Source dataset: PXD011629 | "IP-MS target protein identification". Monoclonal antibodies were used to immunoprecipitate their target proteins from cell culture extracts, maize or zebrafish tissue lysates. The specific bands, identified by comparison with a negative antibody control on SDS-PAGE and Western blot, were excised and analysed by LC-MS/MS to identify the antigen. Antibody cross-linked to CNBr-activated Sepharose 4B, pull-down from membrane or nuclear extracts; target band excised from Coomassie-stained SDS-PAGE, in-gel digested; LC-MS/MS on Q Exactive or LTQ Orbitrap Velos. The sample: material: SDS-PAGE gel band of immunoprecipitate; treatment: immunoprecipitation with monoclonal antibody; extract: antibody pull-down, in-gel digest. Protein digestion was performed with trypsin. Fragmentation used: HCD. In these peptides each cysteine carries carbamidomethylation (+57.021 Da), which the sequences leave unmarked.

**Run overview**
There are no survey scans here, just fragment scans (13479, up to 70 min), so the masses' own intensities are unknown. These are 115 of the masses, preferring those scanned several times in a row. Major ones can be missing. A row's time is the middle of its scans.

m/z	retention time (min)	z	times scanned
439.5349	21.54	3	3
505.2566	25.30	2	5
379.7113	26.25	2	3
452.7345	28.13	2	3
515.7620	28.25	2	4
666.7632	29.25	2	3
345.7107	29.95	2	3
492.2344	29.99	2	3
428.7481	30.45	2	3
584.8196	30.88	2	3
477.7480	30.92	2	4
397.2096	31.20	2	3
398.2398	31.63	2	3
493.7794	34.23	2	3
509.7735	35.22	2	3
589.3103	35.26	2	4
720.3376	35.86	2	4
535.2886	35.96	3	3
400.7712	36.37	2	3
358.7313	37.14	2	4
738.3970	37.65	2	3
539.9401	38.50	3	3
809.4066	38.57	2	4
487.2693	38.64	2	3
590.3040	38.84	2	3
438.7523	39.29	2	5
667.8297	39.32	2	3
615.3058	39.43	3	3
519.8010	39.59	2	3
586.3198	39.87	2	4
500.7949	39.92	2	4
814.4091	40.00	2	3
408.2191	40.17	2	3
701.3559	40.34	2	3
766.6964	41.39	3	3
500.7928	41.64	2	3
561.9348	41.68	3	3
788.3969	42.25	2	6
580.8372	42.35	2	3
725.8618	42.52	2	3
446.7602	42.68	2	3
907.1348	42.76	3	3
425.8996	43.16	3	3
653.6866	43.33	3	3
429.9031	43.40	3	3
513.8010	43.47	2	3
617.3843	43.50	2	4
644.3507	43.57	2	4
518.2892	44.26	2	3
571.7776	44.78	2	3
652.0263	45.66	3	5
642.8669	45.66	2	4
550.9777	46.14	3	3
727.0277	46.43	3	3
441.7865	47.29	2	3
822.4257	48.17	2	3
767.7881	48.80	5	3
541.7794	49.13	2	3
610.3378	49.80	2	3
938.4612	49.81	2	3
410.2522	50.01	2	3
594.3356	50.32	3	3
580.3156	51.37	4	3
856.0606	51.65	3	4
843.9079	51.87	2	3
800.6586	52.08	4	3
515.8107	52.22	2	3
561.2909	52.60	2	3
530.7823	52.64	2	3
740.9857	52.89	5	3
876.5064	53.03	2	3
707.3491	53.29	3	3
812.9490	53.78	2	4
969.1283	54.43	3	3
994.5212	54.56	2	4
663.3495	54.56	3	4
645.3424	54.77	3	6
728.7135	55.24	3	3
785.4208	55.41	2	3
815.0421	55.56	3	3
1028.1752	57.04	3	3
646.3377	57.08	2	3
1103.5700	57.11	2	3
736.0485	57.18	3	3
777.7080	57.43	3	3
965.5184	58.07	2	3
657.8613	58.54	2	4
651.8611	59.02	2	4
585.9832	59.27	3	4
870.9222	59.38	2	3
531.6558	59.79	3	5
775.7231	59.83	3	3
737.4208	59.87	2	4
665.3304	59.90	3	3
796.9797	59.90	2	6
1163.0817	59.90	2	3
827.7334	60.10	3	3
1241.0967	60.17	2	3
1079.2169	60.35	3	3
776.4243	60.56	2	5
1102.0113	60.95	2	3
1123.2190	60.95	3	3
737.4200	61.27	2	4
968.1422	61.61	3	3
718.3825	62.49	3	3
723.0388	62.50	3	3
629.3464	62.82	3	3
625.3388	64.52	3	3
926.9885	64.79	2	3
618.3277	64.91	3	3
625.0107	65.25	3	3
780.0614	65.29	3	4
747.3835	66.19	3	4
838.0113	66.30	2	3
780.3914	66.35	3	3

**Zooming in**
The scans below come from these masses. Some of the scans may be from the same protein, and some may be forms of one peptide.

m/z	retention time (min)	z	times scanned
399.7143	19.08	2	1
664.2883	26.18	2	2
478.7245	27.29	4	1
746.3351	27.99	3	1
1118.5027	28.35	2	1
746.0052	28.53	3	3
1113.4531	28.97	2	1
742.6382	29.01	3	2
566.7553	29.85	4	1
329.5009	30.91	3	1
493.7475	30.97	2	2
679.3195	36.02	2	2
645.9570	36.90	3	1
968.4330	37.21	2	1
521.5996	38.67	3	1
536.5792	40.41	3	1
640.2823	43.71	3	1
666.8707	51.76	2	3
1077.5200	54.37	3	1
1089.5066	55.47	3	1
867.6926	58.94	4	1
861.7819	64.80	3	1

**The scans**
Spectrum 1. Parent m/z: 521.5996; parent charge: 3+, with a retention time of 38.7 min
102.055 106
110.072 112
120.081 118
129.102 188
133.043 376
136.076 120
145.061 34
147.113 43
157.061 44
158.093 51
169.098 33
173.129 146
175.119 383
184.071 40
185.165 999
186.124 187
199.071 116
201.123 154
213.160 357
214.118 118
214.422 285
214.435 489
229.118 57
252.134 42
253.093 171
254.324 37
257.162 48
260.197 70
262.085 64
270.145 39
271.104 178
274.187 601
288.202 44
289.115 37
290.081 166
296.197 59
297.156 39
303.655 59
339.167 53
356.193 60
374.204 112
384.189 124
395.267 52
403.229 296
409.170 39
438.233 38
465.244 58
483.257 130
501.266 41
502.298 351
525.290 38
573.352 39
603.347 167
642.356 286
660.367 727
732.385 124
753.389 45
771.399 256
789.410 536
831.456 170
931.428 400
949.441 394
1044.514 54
Peak identities: 175.119 y1+ +R, 274.187 y2+ +V, 403.229 y3+ +E, 502.298 y4+ +V, 603.347 y5+ +T, 660.367 y6+ +G, 789.410 y7+ +E, 949.441 y8+ +C, 213.160 b2+ +LV, 501.266 b6+, 158.093 y1-NH3+, 257.162 y2-NH3+, 642.356 y6-H2O+, 771.399 y7-H2O+, 931.428 y8-H2O+, 1044.514 y9-H2O+, 483.257 b6-H2O+, 185.165 a2+, 145.061 int. GS, 173.129 int. SI-CO, 201.123 int. SI, 214.118 int. VGG, 229.118 int. VE, 262.085 int. CE-CO, 289.115 int. GGSS, 290.081 int. CE, 102.055 imm. E, 133.043 imm. C(cam)
What it could be:
#1 LVGGSSICEGTVEVR | 99%

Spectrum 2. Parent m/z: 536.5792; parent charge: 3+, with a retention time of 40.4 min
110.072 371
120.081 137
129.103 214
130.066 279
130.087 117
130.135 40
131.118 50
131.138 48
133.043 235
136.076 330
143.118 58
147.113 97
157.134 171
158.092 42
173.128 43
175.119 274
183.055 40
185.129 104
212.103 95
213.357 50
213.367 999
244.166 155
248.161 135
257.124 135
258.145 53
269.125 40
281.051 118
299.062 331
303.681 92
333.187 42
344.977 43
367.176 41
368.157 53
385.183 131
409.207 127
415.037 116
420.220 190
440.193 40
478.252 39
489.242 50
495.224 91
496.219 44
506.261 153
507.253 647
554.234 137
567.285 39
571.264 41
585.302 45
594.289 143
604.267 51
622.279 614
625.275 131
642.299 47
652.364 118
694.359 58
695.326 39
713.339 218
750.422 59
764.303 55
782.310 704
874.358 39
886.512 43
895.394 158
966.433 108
Peak identities: 175.119 y1+ +R, 333.187 y3+ +SA, 420.220 y4+ +S, 507.253 y5+ +S, 622.279 y6+ +D, 782.310 y7+ +C, 895.394 y8+ +L, 966.433 y9+ +A, 257.124 b3+ +QGA, 385.183 b4+ +Q, 571.264 b5+ +W, 642.299 b6+ +A, 713.339 b7+ +A, 489.242 y5-H2O+, 604.267 y6-H2O+, 764.303 y7-H2O+, 367.176 b4-H2O+, 368.157 b4-NH3+, 554.234 b5-NH3+, 625.275 b6-NH3+, 695.326 b7-H2O+, 158.092 a2+, 157.134 int. AL-CO, 185.129 int. AL, 133.043 imm. C(cam)
What it could be:
#1 QGAQWAALCDSSSAR | 99%

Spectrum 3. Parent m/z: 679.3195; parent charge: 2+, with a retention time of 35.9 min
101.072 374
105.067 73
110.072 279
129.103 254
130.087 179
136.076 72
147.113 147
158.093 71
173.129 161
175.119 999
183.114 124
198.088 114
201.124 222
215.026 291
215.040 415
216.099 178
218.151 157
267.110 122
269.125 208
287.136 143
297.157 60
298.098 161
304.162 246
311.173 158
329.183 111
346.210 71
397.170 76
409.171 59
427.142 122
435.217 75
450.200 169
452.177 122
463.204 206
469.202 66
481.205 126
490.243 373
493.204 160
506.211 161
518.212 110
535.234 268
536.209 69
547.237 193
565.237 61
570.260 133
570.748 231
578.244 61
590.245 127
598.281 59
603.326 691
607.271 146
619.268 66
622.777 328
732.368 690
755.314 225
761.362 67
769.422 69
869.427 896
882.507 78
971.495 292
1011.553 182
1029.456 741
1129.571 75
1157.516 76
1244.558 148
Peak identities: 175.119 y1+ +R, 304.162 y2+ +E, 490.243 y3+ +W, 603.326 y4+ +L, 732.368 y5+ +E, 869.427 y6+ +H, 435.217 y6++, 1029.456 y7+ +C, 1157.516 y8+ +Q, 1244.558 y9+ +S, 622.777 y9++, 201.124 b2+ +LS, 329.183 b3+ +Q, 755.314 b6+ +CHE, 158.093 y1-NH3+, 287.136 y2-NH3+, 570.260 y8-H2O++, 570.748 y8-NH3++, 183.114 b2-H2O+, 311.173 b3-H2O+, 173.129 a2+, 198.088 int. SQ-H2O, 216.099 int. SQ, 267.110 int. HE, 298.098 int. CH, 427.142 int. CHE, 101.072 imm. Q, 110.072 imm. H
What it could be:
#1 LSQCHELWER | 99%
Probable second peptide in the scan: RVAEELALEQAK [z=2] - 147.113 y1+, 218.151 y2+, 346.210 y3+, 769.422 b7+, 882.507 b8+, 1011.553 b9+

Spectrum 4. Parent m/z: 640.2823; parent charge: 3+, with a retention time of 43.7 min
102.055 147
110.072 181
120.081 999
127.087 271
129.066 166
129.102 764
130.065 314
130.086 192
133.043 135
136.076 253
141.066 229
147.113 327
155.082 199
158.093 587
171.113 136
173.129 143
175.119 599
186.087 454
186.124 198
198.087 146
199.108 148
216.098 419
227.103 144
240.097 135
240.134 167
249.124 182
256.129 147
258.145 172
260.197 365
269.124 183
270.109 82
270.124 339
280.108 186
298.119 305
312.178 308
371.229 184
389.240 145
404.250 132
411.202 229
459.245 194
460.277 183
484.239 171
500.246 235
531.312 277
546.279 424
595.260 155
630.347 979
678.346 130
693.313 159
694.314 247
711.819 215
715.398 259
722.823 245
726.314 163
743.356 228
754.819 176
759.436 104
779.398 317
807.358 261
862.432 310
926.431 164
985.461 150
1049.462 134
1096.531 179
Peak identities: 175.119 y1+ +R, 312.178 y2+ +H, 459.245 y3+ +F, 546.279 y4+ +S, 693.313 y5+ +M(ox), 807.358 y6+ +N, 1049.462 y8+ +NQ, 726.314 y12++, 754.819 y13++ +G, 298.119 b2+ +(pyro)-QW, 411.202 b3+ +I, 158.093 y1-NH3+, 743.356 y6-CH4SO+, 985.461 y8-CH4SO+, 694.314 y12-CH4SO++, 722.823 y13-CH4SO++, 280.108 b2-H2O+, 270.124 a2+, 256.129 int. GPT, 110.072 imm. H, 120.081 imm. F
What it could be:
#1 (pyro)-QWIGPTGM(ox)NQNM(ox)SFHR | 99%
Probable second peptide in the scan: NATNVEQSFM(ox)TM(ox)AAEIK [z=3] - 147.113 y1+, 186.087 b2+, 260.197 y2+, 389.240 y3+, 460.277 y4+, 500.246 b5+, 531.312 y5+, 678.346 y6+, 779.398 y7+, 926.431 y8+

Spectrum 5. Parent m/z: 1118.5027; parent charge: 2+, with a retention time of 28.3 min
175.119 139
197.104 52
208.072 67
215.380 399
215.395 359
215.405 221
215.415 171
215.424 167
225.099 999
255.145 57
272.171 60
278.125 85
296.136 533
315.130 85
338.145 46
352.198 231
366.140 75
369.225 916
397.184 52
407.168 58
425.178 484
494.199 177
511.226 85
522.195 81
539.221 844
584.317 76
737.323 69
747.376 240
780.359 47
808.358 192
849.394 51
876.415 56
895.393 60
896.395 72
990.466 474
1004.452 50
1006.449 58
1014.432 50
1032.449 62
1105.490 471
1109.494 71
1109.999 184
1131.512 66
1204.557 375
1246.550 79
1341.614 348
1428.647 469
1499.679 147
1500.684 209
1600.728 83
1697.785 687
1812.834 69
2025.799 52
Peak identities: 175.119 y1+ +R, 272.171 y2+ +P, 369.225 y3+ +P, 584.317 y5+ +SQ, 747.376 y6+ +Y, 876.415 y7+ +E, 990.466 y8+ +N, 1105.490 y9+ +D, 1204.557 y10+ +V, 1341.614 y11+ +H, 1428.647 y12+ +S, 1499.679 y13+ +A, 1600.728 y14+ +T, 1697.785 y15+ +P, 849.394 y15++, 1006.449 y18++ +AEN, 225.099 b2+ +SH, 296.136 b3+ +A, 425.178 b4+ +E, 539.221 b5+ +N, 737.323 b7+ +PT, 808.358 b8+ +A, 895.393 b9+ +S, 1032.449 b10+ +H, 1131.512 b11+ +V, 1246.550 b12+ +D, 255.145 y2-NH3+, 352.198 y3-NH3+, 278.125 b3-H2O+, 407.168 b4-H2O+, 522.195 b5-NH3+, 1014.432 b10-H2O+, 197.104 a2+, 397.184 a4+, 511.226 a5+, 780.359 a8+, 1004.452 a10+, 1109.494 prec-H2O++, 1109.999 prec-NH3++, 315.130 int. AEN, 338.145 int. HAE, 1500.684 y13+ isotope
What it could be:
#1 SHAENPTASHVDNEYSQPPR | 99%

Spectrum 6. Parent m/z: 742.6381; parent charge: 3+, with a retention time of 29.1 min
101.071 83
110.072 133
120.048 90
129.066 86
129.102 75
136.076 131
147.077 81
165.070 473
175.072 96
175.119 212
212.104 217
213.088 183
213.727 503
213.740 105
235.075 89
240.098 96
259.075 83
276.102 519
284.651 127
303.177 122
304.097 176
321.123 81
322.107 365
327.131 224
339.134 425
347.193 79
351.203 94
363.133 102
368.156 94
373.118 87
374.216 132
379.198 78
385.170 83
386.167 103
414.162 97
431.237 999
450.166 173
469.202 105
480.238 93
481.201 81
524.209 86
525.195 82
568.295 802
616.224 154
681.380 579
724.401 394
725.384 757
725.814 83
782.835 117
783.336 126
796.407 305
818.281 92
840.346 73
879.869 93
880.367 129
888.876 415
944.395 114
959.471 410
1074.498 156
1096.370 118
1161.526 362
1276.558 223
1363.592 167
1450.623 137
Peak identities: 175.119 y1+ +R, 303.177 y2+ +Q, 374.216 y3+ +A, 431.237 y4+ +G, 568.295 y5+ +H, 284.651 y5++, 681.380 y6+ +L, 796.407 y7+ +D, 959.471 y8+ +Y, 480.238 y8++, 1074.498 y9+ +D, 1161.526 y10+ +S, 1276.558 y11+ +D, 1363.592 y12+ +S, 1450.623 y13+ +S, 725.814 y13++, 782.835 y14++ +N, 840.346 y15++ +D, 888.876 y16++ +P, 175.072 b2+ +SS, 322.107 b3+ +M(ox), 450.166 b4+ +Q, 879.869 y16-H2O++, 880.367 y16-NH3++, 944.395 y17-NH3++, 304.097 b3-H2O+, 386.167 b4-CH4SO+, 147.077 a2+, 129.066 int. GA, 213.088 int. PD, 235.075 int. SM(ox), 276.102 int. M(ox)Q, 327.131 int. PDN, 363.133 int. SM(ox)Q, 414.162 int. PDNS, 616.224 int. PDNSSD, 101.071 imm. Q, 110.072 imm. H, 136.076 imm. Y, 783.336 y14++ isotope
What it could be:
#1 SSM(ox)QPDNSSDSDYDLHGAQR | 99%

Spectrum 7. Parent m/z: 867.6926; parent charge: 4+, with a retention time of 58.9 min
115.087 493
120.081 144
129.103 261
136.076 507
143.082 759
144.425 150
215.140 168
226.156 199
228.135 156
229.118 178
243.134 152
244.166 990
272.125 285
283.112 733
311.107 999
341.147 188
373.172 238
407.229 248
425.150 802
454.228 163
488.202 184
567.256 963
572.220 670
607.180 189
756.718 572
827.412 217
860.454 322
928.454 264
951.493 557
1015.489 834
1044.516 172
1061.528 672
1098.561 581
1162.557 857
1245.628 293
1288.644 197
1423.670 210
Peak identities: 244.166 y2+ +PK, 407.229 y3+ +Y, 860.454 y7+, 1061.528 y9+ +NS, 1288.644 y11+ +NL, 143.082 b2+ +AA, 272.125 b3+ +E, 373.172 b4+ +T, 488.202 b5+ +D, 129.103 y1-H2O+, 226.156 y2-H2O+, 115.087 a2+, 341.147 int. PEN, 454.228 int. PENL, 136.076 imm. Y
What it could be:
#1 AAETDPGM(ox)VHLALGSDLTTLGLNLNSPENLYPK | 90%

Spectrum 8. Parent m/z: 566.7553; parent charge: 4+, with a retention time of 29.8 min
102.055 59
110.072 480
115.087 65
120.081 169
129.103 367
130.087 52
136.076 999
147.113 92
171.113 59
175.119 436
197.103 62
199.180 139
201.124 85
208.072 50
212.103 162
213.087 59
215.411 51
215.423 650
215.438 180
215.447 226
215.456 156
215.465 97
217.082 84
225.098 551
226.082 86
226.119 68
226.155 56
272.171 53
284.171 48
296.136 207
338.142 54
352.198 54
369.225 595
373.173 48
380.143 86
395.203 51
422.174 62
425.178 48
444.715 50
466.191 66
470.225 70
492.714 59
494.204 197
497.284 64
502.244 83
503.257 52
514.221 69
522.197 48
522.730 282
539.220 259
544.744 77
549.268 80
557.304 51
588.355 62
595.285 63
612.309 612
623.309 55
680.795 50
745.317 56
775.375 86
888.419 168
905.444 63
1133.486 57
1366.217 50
Against scan 5, this peptide measures about 28.00 Da heavier. The peaks in common include scan 5's b2+, b3+, b4+, b5+, y1+, y2+ and y3+. Moved by the same mass: scan 5's y5+ to 612.309, y6+ to 775.375, y9+ to 1133.486.
Peak identities: 175.119 y1+ +R, 272.171 y2+ +P, 369.225 y3+ +P, 497.284 y4+ +Q, 612.309 y5+ +S(fo), 775.375 y6+ +Y, 1133.486 y9+ +DNE, 225.098 b2+ +SH, 296.136 b3+ +A, 425.178 b4+ +E, 539.220 b5+ +N, 680.795 b13++, 745.317 b14++ +E, 352.198 y3-NH3+, 595.285 y5-NH3+, 522.197 b5-NH3+, 197.103 a2+, 212.103 int. NP, 226.119 int. QP, 395.203 int. ASHV, 102.055 imm. E, 110.072 imm. H, 136.076 imm. Y
What it could be:
#1 SHAENPTASHVDNEYS(fo)QPPR | 90%

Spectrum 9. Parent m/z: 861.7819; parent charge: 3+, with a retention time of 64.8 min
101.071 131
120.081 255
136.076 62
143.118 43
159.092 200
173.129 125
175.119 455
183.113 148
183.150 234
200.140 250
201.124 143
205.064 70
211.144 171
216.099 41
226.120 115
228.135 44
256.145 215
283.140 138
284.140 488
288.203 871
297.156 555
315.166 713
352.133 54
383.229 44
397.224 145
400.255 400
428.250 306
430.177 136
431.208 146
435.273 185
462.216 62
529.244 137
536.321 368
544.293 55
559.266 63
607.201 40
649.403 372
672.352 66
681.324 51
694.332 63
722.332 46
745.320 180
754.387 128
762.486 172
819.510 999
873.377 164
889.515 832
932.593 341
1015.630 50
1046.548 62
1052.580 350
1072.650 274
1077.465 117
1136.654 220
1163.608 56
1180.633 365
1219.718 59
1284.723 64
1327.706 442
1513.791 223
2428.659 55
Peak identities: 175.119 y1+ +R, 288.203 y2+ +I, 435.273 y3+ +F, 536.321 y4+ +T, 649.403 y5+ +L, 762.486 y6+ +L, 819.510 y7+ +G, 932.593 y8+ +I, 1136.654 y10+ +GM(ox), 201.124 b2+ +VT, 315.166 b3+ +N, 428.250 b4+ +I, 1015.630 y9-CH4SO+, 1072.650 y10-CH4SO+, 1219.718 y11-CH4SO+, 183.113 b2-H2O+, 297.156 b3-H2O+, 173.129 a2+, 400.255 a4+, 200.140 int. NI-CO, 205.064 int. GM(ox), 216.099 int. TN, 226.120 int. PQ, 228.135 int. NI, 283.140 int. PQG, 352.133 int. FGM(ox), 430.177 int. PQGM(ox), 529.244 int. PQGM(ox)V, 101.071 imm. Q, 120.081 imm. F
What it could be:
#1 VTNIPQGM(ox)VTDQFGM(ox)IGLLTFIR | 99%
Probable second peptide in the scan: IPWFQYPIIYDIR [z=2] - 211.144 b2+, 397.224 b3+, 544.293 b4+, 672.352 b5+, 889.515 y7+, 1052.580 y8+, 1180.633 y9+, 1327.706 y10+, 1513.791 y11+

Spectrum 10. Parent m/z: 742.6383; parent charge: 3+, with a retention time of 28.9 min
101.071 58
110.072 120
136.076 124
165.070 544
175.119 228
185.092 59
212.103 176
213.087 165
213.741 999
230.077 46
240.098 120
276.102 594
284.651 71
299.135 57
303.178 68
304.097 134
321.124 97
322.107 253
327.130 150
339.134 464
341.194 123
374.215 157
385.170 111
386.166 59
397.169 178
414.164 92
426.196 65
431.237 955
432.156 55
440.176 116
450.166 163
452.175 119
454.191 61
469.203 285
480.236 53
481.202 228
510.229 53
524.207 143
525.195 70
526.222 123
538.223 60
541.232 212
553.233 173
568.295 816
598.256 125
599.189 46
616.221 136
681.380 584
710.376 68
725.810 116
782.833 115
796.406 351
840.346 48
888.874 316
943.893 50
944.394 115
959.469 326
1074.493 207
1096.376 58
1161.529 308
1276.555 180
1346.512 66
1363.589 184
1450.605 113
Same precursor as scan 6 and at about the same time. The peaks in common include scan 6's y9+, y10+, y11+, y12+, y13++, y14++, y15++ and y16++.
Peak identities: 175.119 y1+ +R, 303.178 y2+ +Q, 374.215 y3+ +A, 431.237 y4+ +G, 568.295 y5+ +H, 284.651 y5++, 681.380 y6+ +L, 341.194 y6++, 796.406 y7+ +D, 959.469 y8+ +Y, 480.236 y8++, 1074.493 y9+ +D, 1161.529 y10+ +S, 1276.555 y11+ +D, 1363.589 y12+ +S, 725.810 y13++ +S, 782.833 y14++ +N, 840.346 y15++ +D, 888.874 y16++ +P, 322.107 b3+ +SSM(ox), 450.166 b4+ +Q, 943.893 y17-H2O++, 944.394 y17-NH3++, 304.097 b3-H2O+, 386.166 b4-CH4SO+, 432.156 b4-H2O+, 185.092 int. PD-CO, 213.087 int. PD, 230.077 int. DN, 276.102 int. M(ox)Q, 327.130 int. PDN, 414.164 int. PDNS, 616.221 int. PDNSSD, 101.071 imm. Q, 110.072 imm. H, 136.076 imm. Y
What it could be:
#1 SSM(ox)QPDNSSDSDYDLHGAQR | 99%

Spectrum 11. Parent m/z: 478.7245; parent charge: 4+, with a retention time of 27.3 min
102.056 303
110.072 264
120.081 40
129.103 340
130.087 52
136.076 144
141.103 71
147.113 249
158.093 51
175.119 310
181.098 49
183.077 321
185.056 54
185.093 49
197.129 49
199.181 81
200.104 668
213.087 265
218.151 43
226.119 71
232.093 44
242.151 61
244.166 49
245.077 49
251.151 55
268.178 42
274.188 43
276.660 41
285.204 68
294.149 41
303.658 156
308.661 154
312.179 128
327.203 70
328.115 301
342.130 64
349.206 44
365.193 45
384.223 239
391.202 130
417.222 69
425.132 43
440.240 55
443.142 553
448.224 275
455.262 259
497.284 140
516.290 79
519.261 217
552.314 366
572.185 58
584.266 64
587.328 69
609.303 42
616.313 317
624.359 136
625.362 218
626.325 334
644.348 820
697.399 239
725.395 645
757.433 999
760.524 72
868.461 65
Peak identities: 147.113 y1+ +K, 294.149 y2+ +M(ox), 391.202 y3+ +P, 448.224 y4+ +G, 519.261 y5+ +A, 616.313 y6+ +P, 308.661 y6++, 285.204 b2+ +KR, 497.284 b4+ +PD, 626.325 b5+ +E, 725.395 b6+ +V, 584.266 b10++, 129.103 y1-H2O+, 130.087 y1-NH3+, 327.203 y3-CH4SO+, 384.223 y4-CH4SO+, 455.262 y5-CH4SO+, 552.314 y6-CH4SO+, 276.660 y6-CH4SO++, 268.178 b2-NH3+, 609.303 b5-NH3+, 697.399 a6+, 226.119 int. PAG, 328.115 int. PDD, 342.130 int. PDE, 443.142 int. PDDD, 572.185 int. PDDDE, 102.056 imm. E
What it could be:
#1 KRPDEVPDDDEPAGPM(ox)K | 99%

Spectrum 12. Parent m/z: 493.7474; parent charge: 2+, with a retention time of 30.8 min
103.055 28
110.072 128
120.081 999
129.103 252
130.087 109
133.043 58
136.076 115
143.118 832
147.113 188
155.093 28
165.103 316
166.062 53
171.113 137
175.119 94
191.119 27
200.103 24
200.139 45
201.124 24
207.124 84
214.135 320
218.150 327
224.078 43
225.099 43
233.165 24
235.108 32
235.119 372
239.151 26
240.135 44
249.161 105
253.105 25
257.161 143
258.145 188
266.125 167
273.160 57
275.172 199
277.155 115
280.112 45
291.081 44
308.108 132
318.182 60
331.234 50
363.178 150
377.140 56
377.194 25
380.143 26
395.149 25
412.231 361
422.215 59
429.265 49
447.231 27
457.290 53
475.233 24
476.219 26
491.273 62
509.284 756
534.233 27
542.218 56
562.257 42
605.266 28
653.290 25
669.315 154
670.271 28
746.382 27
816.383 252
Peak identities: 147.113 y1+ +K, 275.172 y2+ +Q, 412.231 y3+ +H, 509.284 y4+ +P, 669.315 y5+ +C, 816.383 y6+ +F, 171.113 b2+ +GL, 318.182 b3+ +F, 129.103 y1-H2O+, 130.087 y1-NH3+, 257.161 y2-H2O+, 258.145 y2-NH3+, 491.273 y4-H2O+, 143.118 a2+, 207.124 int. PH-CO, 235.119 int. PH, 266.125 int. HQ, 280.112 int. FC-CO, 308.108 int. FC, 363.178 int. PHQ, 395.149 int. CPH, 542.218 int. FCPH, 110.072 imm. H, 120.081 imm. F, 133.043 imm. C(cam)
What it could be:
#1 GLFCPHQK | 99%

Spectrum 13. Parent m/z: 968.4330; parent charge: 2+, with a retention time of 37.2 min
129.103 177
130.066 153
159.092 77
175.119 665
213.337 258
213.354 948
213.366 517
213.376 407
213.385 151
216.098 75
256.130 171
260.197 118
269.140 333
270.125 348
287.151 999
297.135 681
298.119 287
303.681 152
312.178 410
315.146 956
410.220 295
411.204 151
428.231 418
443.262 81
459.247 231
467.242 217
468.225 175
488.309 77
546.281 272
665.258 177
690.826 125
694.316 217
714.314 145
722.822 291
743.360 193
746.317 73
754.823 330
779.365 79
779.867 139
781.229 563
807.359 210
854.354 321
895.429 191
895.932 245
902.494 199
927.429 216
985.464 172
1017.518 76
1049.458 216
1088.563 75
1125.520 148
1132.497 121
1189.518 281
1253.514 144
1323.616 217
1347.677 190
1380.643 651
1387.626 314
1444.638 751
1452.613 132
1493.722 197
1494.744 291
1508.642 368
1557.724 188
Compared with scan 4, the neutral mass is about 17.03 Da heavier. The peaks in common include that scan's y1+, y2+, y3+, y4+, y6+, y8+ and y13++. Moved by the same mass: scan 4's b2+ to 315.146, b3+ to 428.231.
Peak identities: 175.119 y1+ +R, 312.178 y2+ +H, 459.247 y3+ +F, 546.281 y4+ +S, 807.359 y6+ +NM(ox), 1049.458 y8+ +NQ, 1253.514 y10+ +GM(ox), 1508.642 y13+ +GPT, 754.823 y13++, 315.146 b2+ +QW, 428.231 b3+ +I, 743.360 y6-CH4SO+, 985.464 y8-CH4SO+, 1132.497 y9-CH4SO+, 1189.518 y10-CH4SO+, 1387.626 y12-CH4SO+, 1444.638 y13-CH4SO+, 722.822 y13-CH4SO++, 746.317 y13-NH3++, 1557.724 y14-CH4SO+, 297.135 b2-H2O+, 298.119 b2-NH3+, 410.220 b3-H2O+, 411.204 b3-NH3+, 467.242 b4-H2O+, 468.225 b4-NH3+, 287.151 a2+, 256.130 int. GPT, 159.092 imm. W
What it could be:
#1 QWIGPTGM(ox)NQNM(ox)SFHR | 99%

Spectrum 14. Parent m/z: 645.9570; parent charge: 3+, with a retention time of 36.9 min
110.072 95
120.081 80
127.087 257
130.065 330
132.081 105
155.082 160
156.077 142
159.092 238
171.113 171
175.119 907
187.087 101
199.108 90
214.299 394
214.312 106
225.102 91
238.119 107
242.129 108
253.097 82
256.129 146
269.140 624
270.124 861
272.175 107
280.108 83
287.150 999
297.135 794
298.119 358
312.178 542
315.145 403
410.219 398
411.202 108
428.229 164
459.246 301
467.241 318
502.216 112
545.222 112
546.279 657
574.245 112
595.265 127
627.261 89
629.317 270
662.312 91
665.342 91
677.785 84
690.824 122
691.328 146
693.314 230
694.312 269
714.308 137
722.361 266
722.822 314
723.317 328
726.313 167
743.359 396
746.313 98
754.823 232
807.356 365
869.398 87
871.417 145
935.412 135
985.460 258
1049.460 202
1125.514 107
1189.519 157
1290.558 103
Same neutral mass as scan 13, at another charge and at about the same time. The peaks in common include scan 13's b3+, y1+, y2+, y3+, y4+, y6+, y8+ and y13++.
Peak identities: 175.119 y1+ +R, 312.178 y2+ +H, 459.246 y3+ +F, 546.279 y4+ +S, 693.314 y5+ +M(ox), 807.356 y6+ +N, 935.412 y7+ +Q, 1049.460 y8+ +N, 627.261 y10++ +GM(ox), 677.785 y11++ +T, 726.313 y12++ +P, 754.823 y13++ +G, 315.145 b2+ +QW, 428.229 b3+ +I, 629.317 y5-CH4SO+, 743.359 y6-CH4SO+, 871.417 y7-CH4SO+, 985.460 y8-CH4SO+, 1189.519 y10-CH4SO+, 595.265 y10-CH4SO++, 1290.558 y11-CH4SO+, 694.312 y12-CH4SO++, 722.822 y13-CH4SO++, 746.313 y13-NH3++, 297.135 b2-H2O+, 298.119 b2-NH3+, 410.219 b3-H2O+, 411.202 b3-NH3+, 467.241 b4-H2O+, 665.342 b6-H2O+, 722.361 b7-H2O+, 869.398 b8-H2O+, 287.150 a2+, 127.087 int. GP-CO, 155.082 int. GP, 171.113 int. IG, 199.108 int. PT, 238.119 int. GPT-H2O, 256.129 int. GPT, 110.072 imm. H, 120.081 imm. F, 159.092 imm. W, 723.317 y13-CH4SO++ isotope
What it could be:
#1 QWIGPTGM(ox)NQNM(ox)SFHR | 99%

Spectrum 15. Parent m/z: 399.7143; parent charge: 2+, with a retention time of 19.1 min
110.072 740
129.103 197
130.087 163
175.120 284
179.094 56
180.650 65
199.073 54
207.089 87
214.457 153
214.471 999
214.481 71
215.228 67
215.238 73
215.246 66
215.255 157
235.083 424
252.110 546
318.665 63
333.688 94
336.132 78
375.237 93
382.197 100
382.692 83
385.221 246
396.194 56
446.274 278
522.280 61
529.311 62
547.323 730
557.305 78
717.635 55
Peak identities: 175.120 y1+ +R, 375.237 y3+ +TV, 446.274 y4+ +A, 547.323 y5+ +T, 252.110 b2+ +NH, 529.311 y5-H2O+, 333.688 y6-H2O++, 235.083 b2-NH3+, 336.132 b3-NH3+, 110.072 imm. H
What it could be:
#1 NHTATVR | 98%

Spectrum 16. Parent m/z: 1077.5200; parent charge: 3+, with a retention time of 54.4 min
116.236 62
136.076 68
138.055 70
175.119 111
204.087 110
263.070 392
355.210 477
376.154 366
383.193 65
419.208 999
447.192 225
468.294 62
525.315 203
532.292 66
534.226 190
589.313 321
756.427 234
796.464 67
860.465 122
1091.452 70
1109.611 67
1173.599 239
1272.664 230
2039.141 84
Peak identities: 175.119 y1+ +R, 419.208 y3+ +PM(ox), 532.292 y4+ +L, 589.313 y5+ +G, 860.465 y8+ +SAL, 1173.599 y11+ +GQQ, 263.070 b2+ +DM(ox), 376.154 b3+ +L, 447.192 b4+ +A, 534.226 b5+ +S, 355.210 y3-CH4SO+, 468.294 y4-CH4SO+, 525.315 y5-CH4SO+, 796.464 y8-CH4SO+, 1109.611 y11-CH4SO+, 1272.664 y12-CH4SO+, 383.193 b4-CH4SO+, 136.076 imm. Y
What it could be:
#1 DM(ox)LASPSTSGQLSQFGASLYGQQSALGLPM(ox)R | 90%

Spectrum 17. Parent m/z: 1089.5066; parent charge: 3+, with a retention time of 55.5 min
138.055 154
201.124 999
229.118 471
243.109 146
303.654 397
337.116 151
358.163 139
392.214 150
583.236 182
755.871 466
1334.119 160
Peak identities: 303.654 y5++, 201.124 b2+ +TV, 229.118 int. ID, 358.163 int. IDE
What it could be:
#1 TVWHAMYSHNVKCQSGRNFIDETGCLR | 60%
#2 none of these | 40%

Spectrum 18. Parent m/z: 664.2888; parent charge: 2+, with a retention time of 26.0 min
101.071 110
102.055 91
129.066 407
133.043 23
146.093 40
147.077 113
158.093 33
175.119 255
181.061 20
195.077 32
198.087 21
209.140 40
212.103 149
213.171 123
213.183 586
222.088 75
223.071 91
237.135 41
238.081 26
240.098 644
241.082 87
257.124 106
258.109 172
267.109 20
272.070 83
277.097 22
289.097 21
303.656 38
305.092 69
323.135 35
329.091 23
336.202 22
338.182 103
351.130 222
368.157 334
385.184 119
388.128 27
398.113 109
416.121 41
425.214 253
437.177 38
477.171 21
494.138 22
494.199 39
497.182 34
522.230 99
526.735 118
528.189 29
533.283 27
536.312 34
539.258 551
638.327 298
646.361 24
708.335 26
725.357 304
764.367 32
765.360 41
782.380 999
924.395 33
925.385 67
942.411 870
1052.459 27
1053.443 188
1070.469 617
Peak identities: 175.119 y1+ +R, 338.182 y2+ +Y, 425.214 y3+ +S, 539.258 y4+ +N, 638.327 y5+ +V, 725.357 y6+ +S, 782.380 y7+ +G, 942.411 y8+ +C, 1070.469 y9+ +Q, 258.109 b2+ +EQ, 158.093 y1-NH3+, 522.230 y4-NH3+, 708.335 y6-NH3+, 764.367 y7-H2O+, 765.360 y7-NH3+, 924.395 y8-H2O+, 925.385 y8-NH3+, 1052.459 y9-H2O+, 1053.443 y9-NH3+, 526.735 y9-H2O++, 240.098 b2-H2O+, 241.082 b2-NH3+, 368.157 b3-H2O+, 528.189 b4-H2O+, 102.055 a1+, 257.124 int. QQ, 289.097 int. QC, 305.092 int. CGS, 101.071 imm. Q, 133.043 imm. C(cam)
What it could be:
#1 EQQCGSVNSYR | 99%

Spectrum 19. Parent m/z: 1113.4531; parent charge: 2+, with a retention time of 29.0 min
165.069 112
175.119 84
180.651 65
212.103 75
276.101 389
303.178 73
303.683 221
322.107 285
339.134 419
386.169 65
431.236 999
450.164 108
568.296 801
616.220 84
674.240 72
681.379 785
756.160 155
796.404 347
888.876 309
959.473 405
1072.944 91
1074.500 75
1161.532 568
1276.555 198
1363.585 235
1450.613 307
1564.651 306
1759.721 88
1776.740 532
Same neutral mass as scan 6, at another charge and at about the same time. The peaks in common include scan 6's y7+, y8+, y9+, y10+, y11+, y12+, y13+ and y16++.
Peak identities: 175.119 y1+ +R, 303.178 y2+ +Q, 431.236 y4+ +GA, 568.296 y5+ +H, 681.379 y6+ +L, 796.404 y7+ +D, 959.473 y8+ +Y, 1074.500 y9+ +D, 1161.532 y10+ +S, 1276.555 y11+ +D, 1363.585 y12+ +S, 1450.613 y13+ +S, 1564.651 y14+ +N, 1776.740 y16+ +PD, 888.876 y16++, 322.107 b3+ +SSM(ox), 450.164 b4+ +Q, 1759.721 y16-NH3+, 386.169 b4-CH4SO+, 276.101 int. M(ox)Q, 616.220 int. PDNSSD
What it could be:
#1 SSM(ox)QPDNSSDSDYDLHGAQR | 99%

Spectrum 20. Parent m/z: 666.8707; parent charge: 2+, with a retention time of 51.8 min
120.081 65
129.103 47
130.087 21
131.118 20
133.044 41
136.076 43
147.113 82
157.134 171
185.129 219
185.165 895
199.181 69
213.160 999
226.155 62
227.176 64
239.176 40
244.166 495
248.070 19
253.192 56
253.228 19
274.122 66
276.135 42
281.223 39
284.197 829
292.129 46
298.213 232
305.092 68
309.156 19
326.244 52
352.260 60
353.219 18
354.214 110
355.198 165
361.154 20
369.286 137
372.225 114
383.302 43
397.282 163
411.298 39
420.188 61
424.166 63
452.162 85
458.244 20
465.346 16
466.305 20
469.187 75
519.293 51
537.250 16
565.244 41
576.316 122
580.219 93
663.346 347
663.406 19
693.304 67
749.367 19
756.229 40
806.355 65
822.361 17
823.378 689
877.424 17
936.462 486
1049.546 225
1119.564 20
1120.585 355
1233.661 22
Peak identities: 147.113 y1+ +K, 244.166 y2+ +P, 372.225 y3+ +Q, 519.293 y4+ +F, 576.316 y5+ +G, 663.346 y6+ +S, 823.378 y7+ +C, 936.462 y8+ +L, 1049.546 y9+ +L, 1120.585 y10+ +A, 1233.661 y11+ +L, 213.160 b2+ +VL, 284.197 b3+ +A, 397.282 b4+ +L, 129.103 y1-H2O+, 130.087 y1-NH3+, 226.155 y2-H2O+, 354.214 y3-H2O+, 355.198 y3-NH3+, 806.355 y7-NH3+, 185.165 a2+, 369.286 a4+, 157.134 int. LA-CO, 185.129 int. LA, 199.181 int. LL-CO, 227.176 int. LL, 248.070 int. CS, 274.122 int. LC, 276.135 int. FQ, 292.129 int. SGF, 298.213 int. LAL, 305.092 int. CSG, 361.154 int. LCS, 411.298 int. LALL, 420.188 int. SGFQ, 452.162 int. CSGF, 458.244 int. ALLC, 120.081 imm. F, 133.044 imm. C(cam)
What it could be:
#1 VLALLCSGFQPK | 99%

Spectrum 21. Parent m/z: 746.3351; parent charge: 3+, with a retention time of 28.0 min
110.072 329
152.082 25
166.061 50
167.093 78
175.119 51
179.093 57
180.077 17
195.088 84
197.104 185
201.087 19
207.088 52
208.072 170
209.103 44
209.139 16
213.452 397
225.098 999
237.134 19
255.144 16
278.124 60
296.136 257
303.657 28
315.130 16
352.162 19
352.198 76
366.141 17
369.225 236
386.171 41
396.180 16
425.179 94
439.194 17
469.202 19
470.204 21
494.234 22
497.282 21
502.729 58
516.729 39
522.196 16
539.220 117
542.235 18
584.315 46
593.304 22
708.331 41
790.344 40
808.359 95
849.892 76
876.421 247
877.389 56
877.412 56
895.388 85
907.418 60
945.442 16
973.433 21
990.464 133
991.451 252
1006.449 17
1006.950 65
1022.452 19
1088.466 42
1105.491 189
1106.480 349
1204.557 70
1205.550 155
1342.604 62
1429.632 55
Against scan 5, this peptide measures about 0.99 Da heavier. Shared peaks include that scan's b4+, b5+, b8+, b9+, y1+, y3+, y5+ and y7+. Moved by the same mass: scan 5's y8+ to 991.451, y9+ to 1106.480, y10+ to 1205.550, y11+ to 1342.604, y12+ to 1429.632.
Peak identities: 175.119 y1+ +R, 369.225 y3+ +PP, 497.282 y4+ +Q, 584.315 y5+ +S, 876.421 y7+ +EY, 991.451 y8+ +N(deam), 1106.480 y9+ +D, 1205.550 y10+ +V, 1342.604 y11+ +H, 1429.632 y12+ +S, 849.892 y15++ +PTA, 1006.950 y18++ +AEN, 225.098 b2+ +SH, 296.136 b3+ +A, 425.179 b4+ +E, 539.220 b5+ +N, 808.359 b8+ +PTA, 895.388 b9+ +S, 516.729 b10++ +H, 255.144 y2-NH3+, 352.198 y3-NH3+, 973.433 y8-H2O+, 1088.466 y9-H2O+, 207.088 b2-H2O+, 278.124 b3-H2O+, 522.196 b5-NH3+, 790.344 b8-H2O+, 877.389 b9-H2O+, 439.194 b9-H2O++, 197.104 a2+, 201.087 int. AE, 209.103 int. HA, 209.139 int. HV-CO, 237.134 int. HV, 315.130 int. AEN, 352.162 int. HVD, 494.234 int. PTASH, 593.304 int. PTASHV, 110.072 imm. H
What it could be:
#1 SHAENPTASHVDN(deam)EYSQPPR | 95%

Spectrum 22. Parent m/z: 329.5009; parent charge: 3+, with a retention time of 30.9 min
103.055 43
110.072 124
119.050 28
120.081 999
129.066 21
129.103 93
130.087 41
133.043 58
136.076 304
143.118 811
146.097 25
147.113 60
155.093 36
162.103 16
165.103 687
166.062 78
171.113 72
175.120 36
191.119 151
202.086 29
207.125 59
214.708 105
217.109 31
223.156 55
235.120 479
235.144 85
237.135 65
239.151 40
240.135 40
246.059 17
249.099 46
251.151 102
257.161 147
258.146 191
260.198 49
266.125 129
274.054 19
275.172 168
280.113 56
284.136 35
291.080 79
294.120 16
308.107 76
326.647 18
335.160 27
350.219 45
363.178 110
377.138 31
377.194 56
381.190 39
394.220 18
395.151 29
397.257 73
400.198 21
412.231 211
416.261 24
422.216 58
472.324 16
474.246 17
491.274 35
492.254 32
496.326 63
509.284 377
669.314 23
The same neutral mass as scan 12, at another charge and at about the same time. The peaks in common include that scan's b2+, y1+, y2+, y3+, y4+ and y5+.
Peak identities: 147.113 y1+ +K, 275.172 y2+ +Q, 412.231 y3+ +H, 509.284 y4+ +P, 669.314 y5+ +C, 335.160 y5++, 171.113 b2+ +GL, 129.103 y1-H2O+, 130.087 y1-NH3+, 257.161 y2-H2O+, 258.146 y2-NH3+, 394.220 y3-H2O+, 491.274 y4-H2O+, 492.254 y4-NH3+, 326.647 y5-NH3++, 143.118 a2+, 207.125 int. PH-CO, 235.120 int. PH, 266.125 int. HQ, 280.113 int. FC-CO, 308.107 int. FC, 363.178 int. PHQ, 395.151 int. CPH, 110.072 imm. H, 120.081 imm. F, 133.043 imm. C(cam)
What it could be:
#1 GLFCPHQK | 99%

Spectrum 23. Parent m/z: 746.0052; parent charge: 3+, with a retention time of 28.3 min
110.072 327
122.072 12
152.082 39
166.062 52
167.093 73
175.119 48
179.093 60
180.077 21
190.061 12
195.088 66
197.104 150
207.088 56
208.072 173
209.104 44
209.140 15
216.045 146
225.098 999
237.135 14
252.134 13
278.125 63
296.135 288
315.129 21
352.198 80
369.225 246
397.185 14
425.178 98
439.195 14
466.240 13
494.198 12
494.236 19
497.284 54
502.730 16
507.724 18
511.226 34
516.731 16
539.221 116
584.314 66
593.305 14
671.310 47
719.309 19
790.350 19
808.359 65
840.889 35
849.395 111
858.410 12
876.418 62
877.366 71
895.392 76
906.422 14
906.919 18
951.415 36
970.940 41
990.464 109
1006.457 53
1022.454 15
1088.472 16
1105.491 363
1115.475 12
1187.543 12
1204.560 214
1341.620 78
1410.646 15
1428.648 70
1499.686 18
Same neutral mass as scan 5, in a different charge state and at about the same time. The peaks in common include that scan's y8+, y9+, y10+, y11+, y12+, y13+, y15++ and y18++.
Peak identities: 175.119 y1+ +R, 369.225 y3+ +PP, 497.284 y4+ +Q, 584.314 y5+ +S, 876.418 y7+ +EY, 990.464 y8+ +N, 1105.491 y9+ +D, 1204.560 y10+ +V, 1341.620 y11+ +H, 671.310 y11++, 1428.648 y12+ +S, 1499.686 y13+ +A, 849.395 y15++ +PT, 906.422 y16++ +N, 970.940 y17++ +E, 1006.457 y18++ +A, 225.098 b2+ +SH, 296.135 b3+ +A, 425.178 b4+ +E, 539.221 b5+ +N, 808.359 b8+ +PTA, 895.392 b9+ +S, 516.731 b10++ +H, 352.198 y3-NH3+, 858.410 y7-H2O+, 1088.472 y9-NH3+, 1187.543 y10-NH3+, 1410.646 y12-H2O+, 840.889 y15-NH3++, 207.088 b2-H2O+, 278.125 b3-H2O+, 719.309 b7-H2O+, 790.350 b8-H2O+, 439.195 b9-H2O++, 507.724 b10-H2O++, 197.104 a2+, 397.185 a4+, 511.226 a5+, 209.104 int. HA, 209.140 int. HV-CO, 237.135 int. HV, 315.129 int. AEN, 494.236 int. PTASH, 593.305 int. PTASHV, 110.072 imm. H, 906.919 y16++ isotope
What it could be:
#1 SHAENPTASHVDNEYSQPPR | 99%

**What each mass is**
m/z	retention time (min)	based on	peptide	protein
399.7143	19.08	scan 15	NHTATVR	CD5
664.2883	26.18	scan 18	EQQCGSVNSYR	CD5
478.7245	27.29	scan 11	KRPDEVPDDDEPAGPM(ox)K	NPTN
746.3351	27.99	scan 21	SHAENPTASHVDN(deam)EYSQPPR	CD5
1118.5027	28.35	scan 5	SHAENPTASHVDNEYSQPPR	CD5
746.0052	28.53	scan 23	SHAENPTASHVDNEYSQPPR	CD5
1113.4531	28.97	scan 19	SSM(ox)QPDNSSDSDYDLHGAQR	CD5
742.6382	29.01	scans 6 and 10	SSM(ox)QPDNSSDSDYDLHGAQR	CD5
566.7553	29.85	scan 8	SHAENPTASHVDNEYS(fo)QPPR	CD5
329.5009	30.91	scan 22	GLFCPHQK	CD5
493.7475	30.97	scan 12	GLFCPHQK	CD5
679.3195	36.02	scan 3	LSQCHELWER	CD5
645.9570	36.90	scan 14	QWIGPTGM(ox)NQNM(ox)SFHR	CD5
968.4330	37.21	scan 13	QWIGPTGM(ox)NQNM(ox)SFHR	CD5
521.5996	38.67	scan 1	LVGGSSICEGTVEVR	CD5
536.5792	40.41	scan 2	QGAQWAALCDSSSAR	CD5
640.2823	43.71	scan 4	(pyro)-QWIGPTGM(ox)NQNM(ox)SFHR	CD5
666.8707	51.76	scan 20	VLALLCSGFQPK	CD5
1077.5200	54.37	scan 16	DM(ox)LASPSTSGQLSQFGASLYGQQSALGLPM(ox)R	CNOT2
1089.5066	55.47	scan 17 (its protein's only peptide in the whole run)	TVWHAMYSHNVKCQSGRNFIDETGCLR (uncertain)	Homeobox-DDT domain protein RLT3 (A0A1D6L888), if the peptide is right (rests on one peptide)
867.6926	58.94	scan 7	AAETDPGM(ox)VHLALGSDLTTLGLNLNSPENLYPK	CNOT2
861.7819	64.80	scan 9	VTNIPQGM(ox)VTDQFGM(ox)IGLLTFIR	CNOT2

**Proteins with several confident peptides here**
- Scans 1, 2, 3, 4, 5, 6, 8, 10, 12, 13, 14, 15, 18, 19, 20, 21, 22 and 23: 10 peptides of T-cell surface glycoprotein CD5 (CD5, P06127, Homo sapiens). These scans cover residues 262-273, 278-307, 318-328, 339-356, 416-458 and 475-494 of its 495 residues.
- Scans 7, 9 and 16: 3 peptides of CCR4-NOT transcription complex subunit 2 (CNOT2, Q9NZN8, Homo sapiens). These scans cover residues 57-87 and 343-398 of its 540 residues.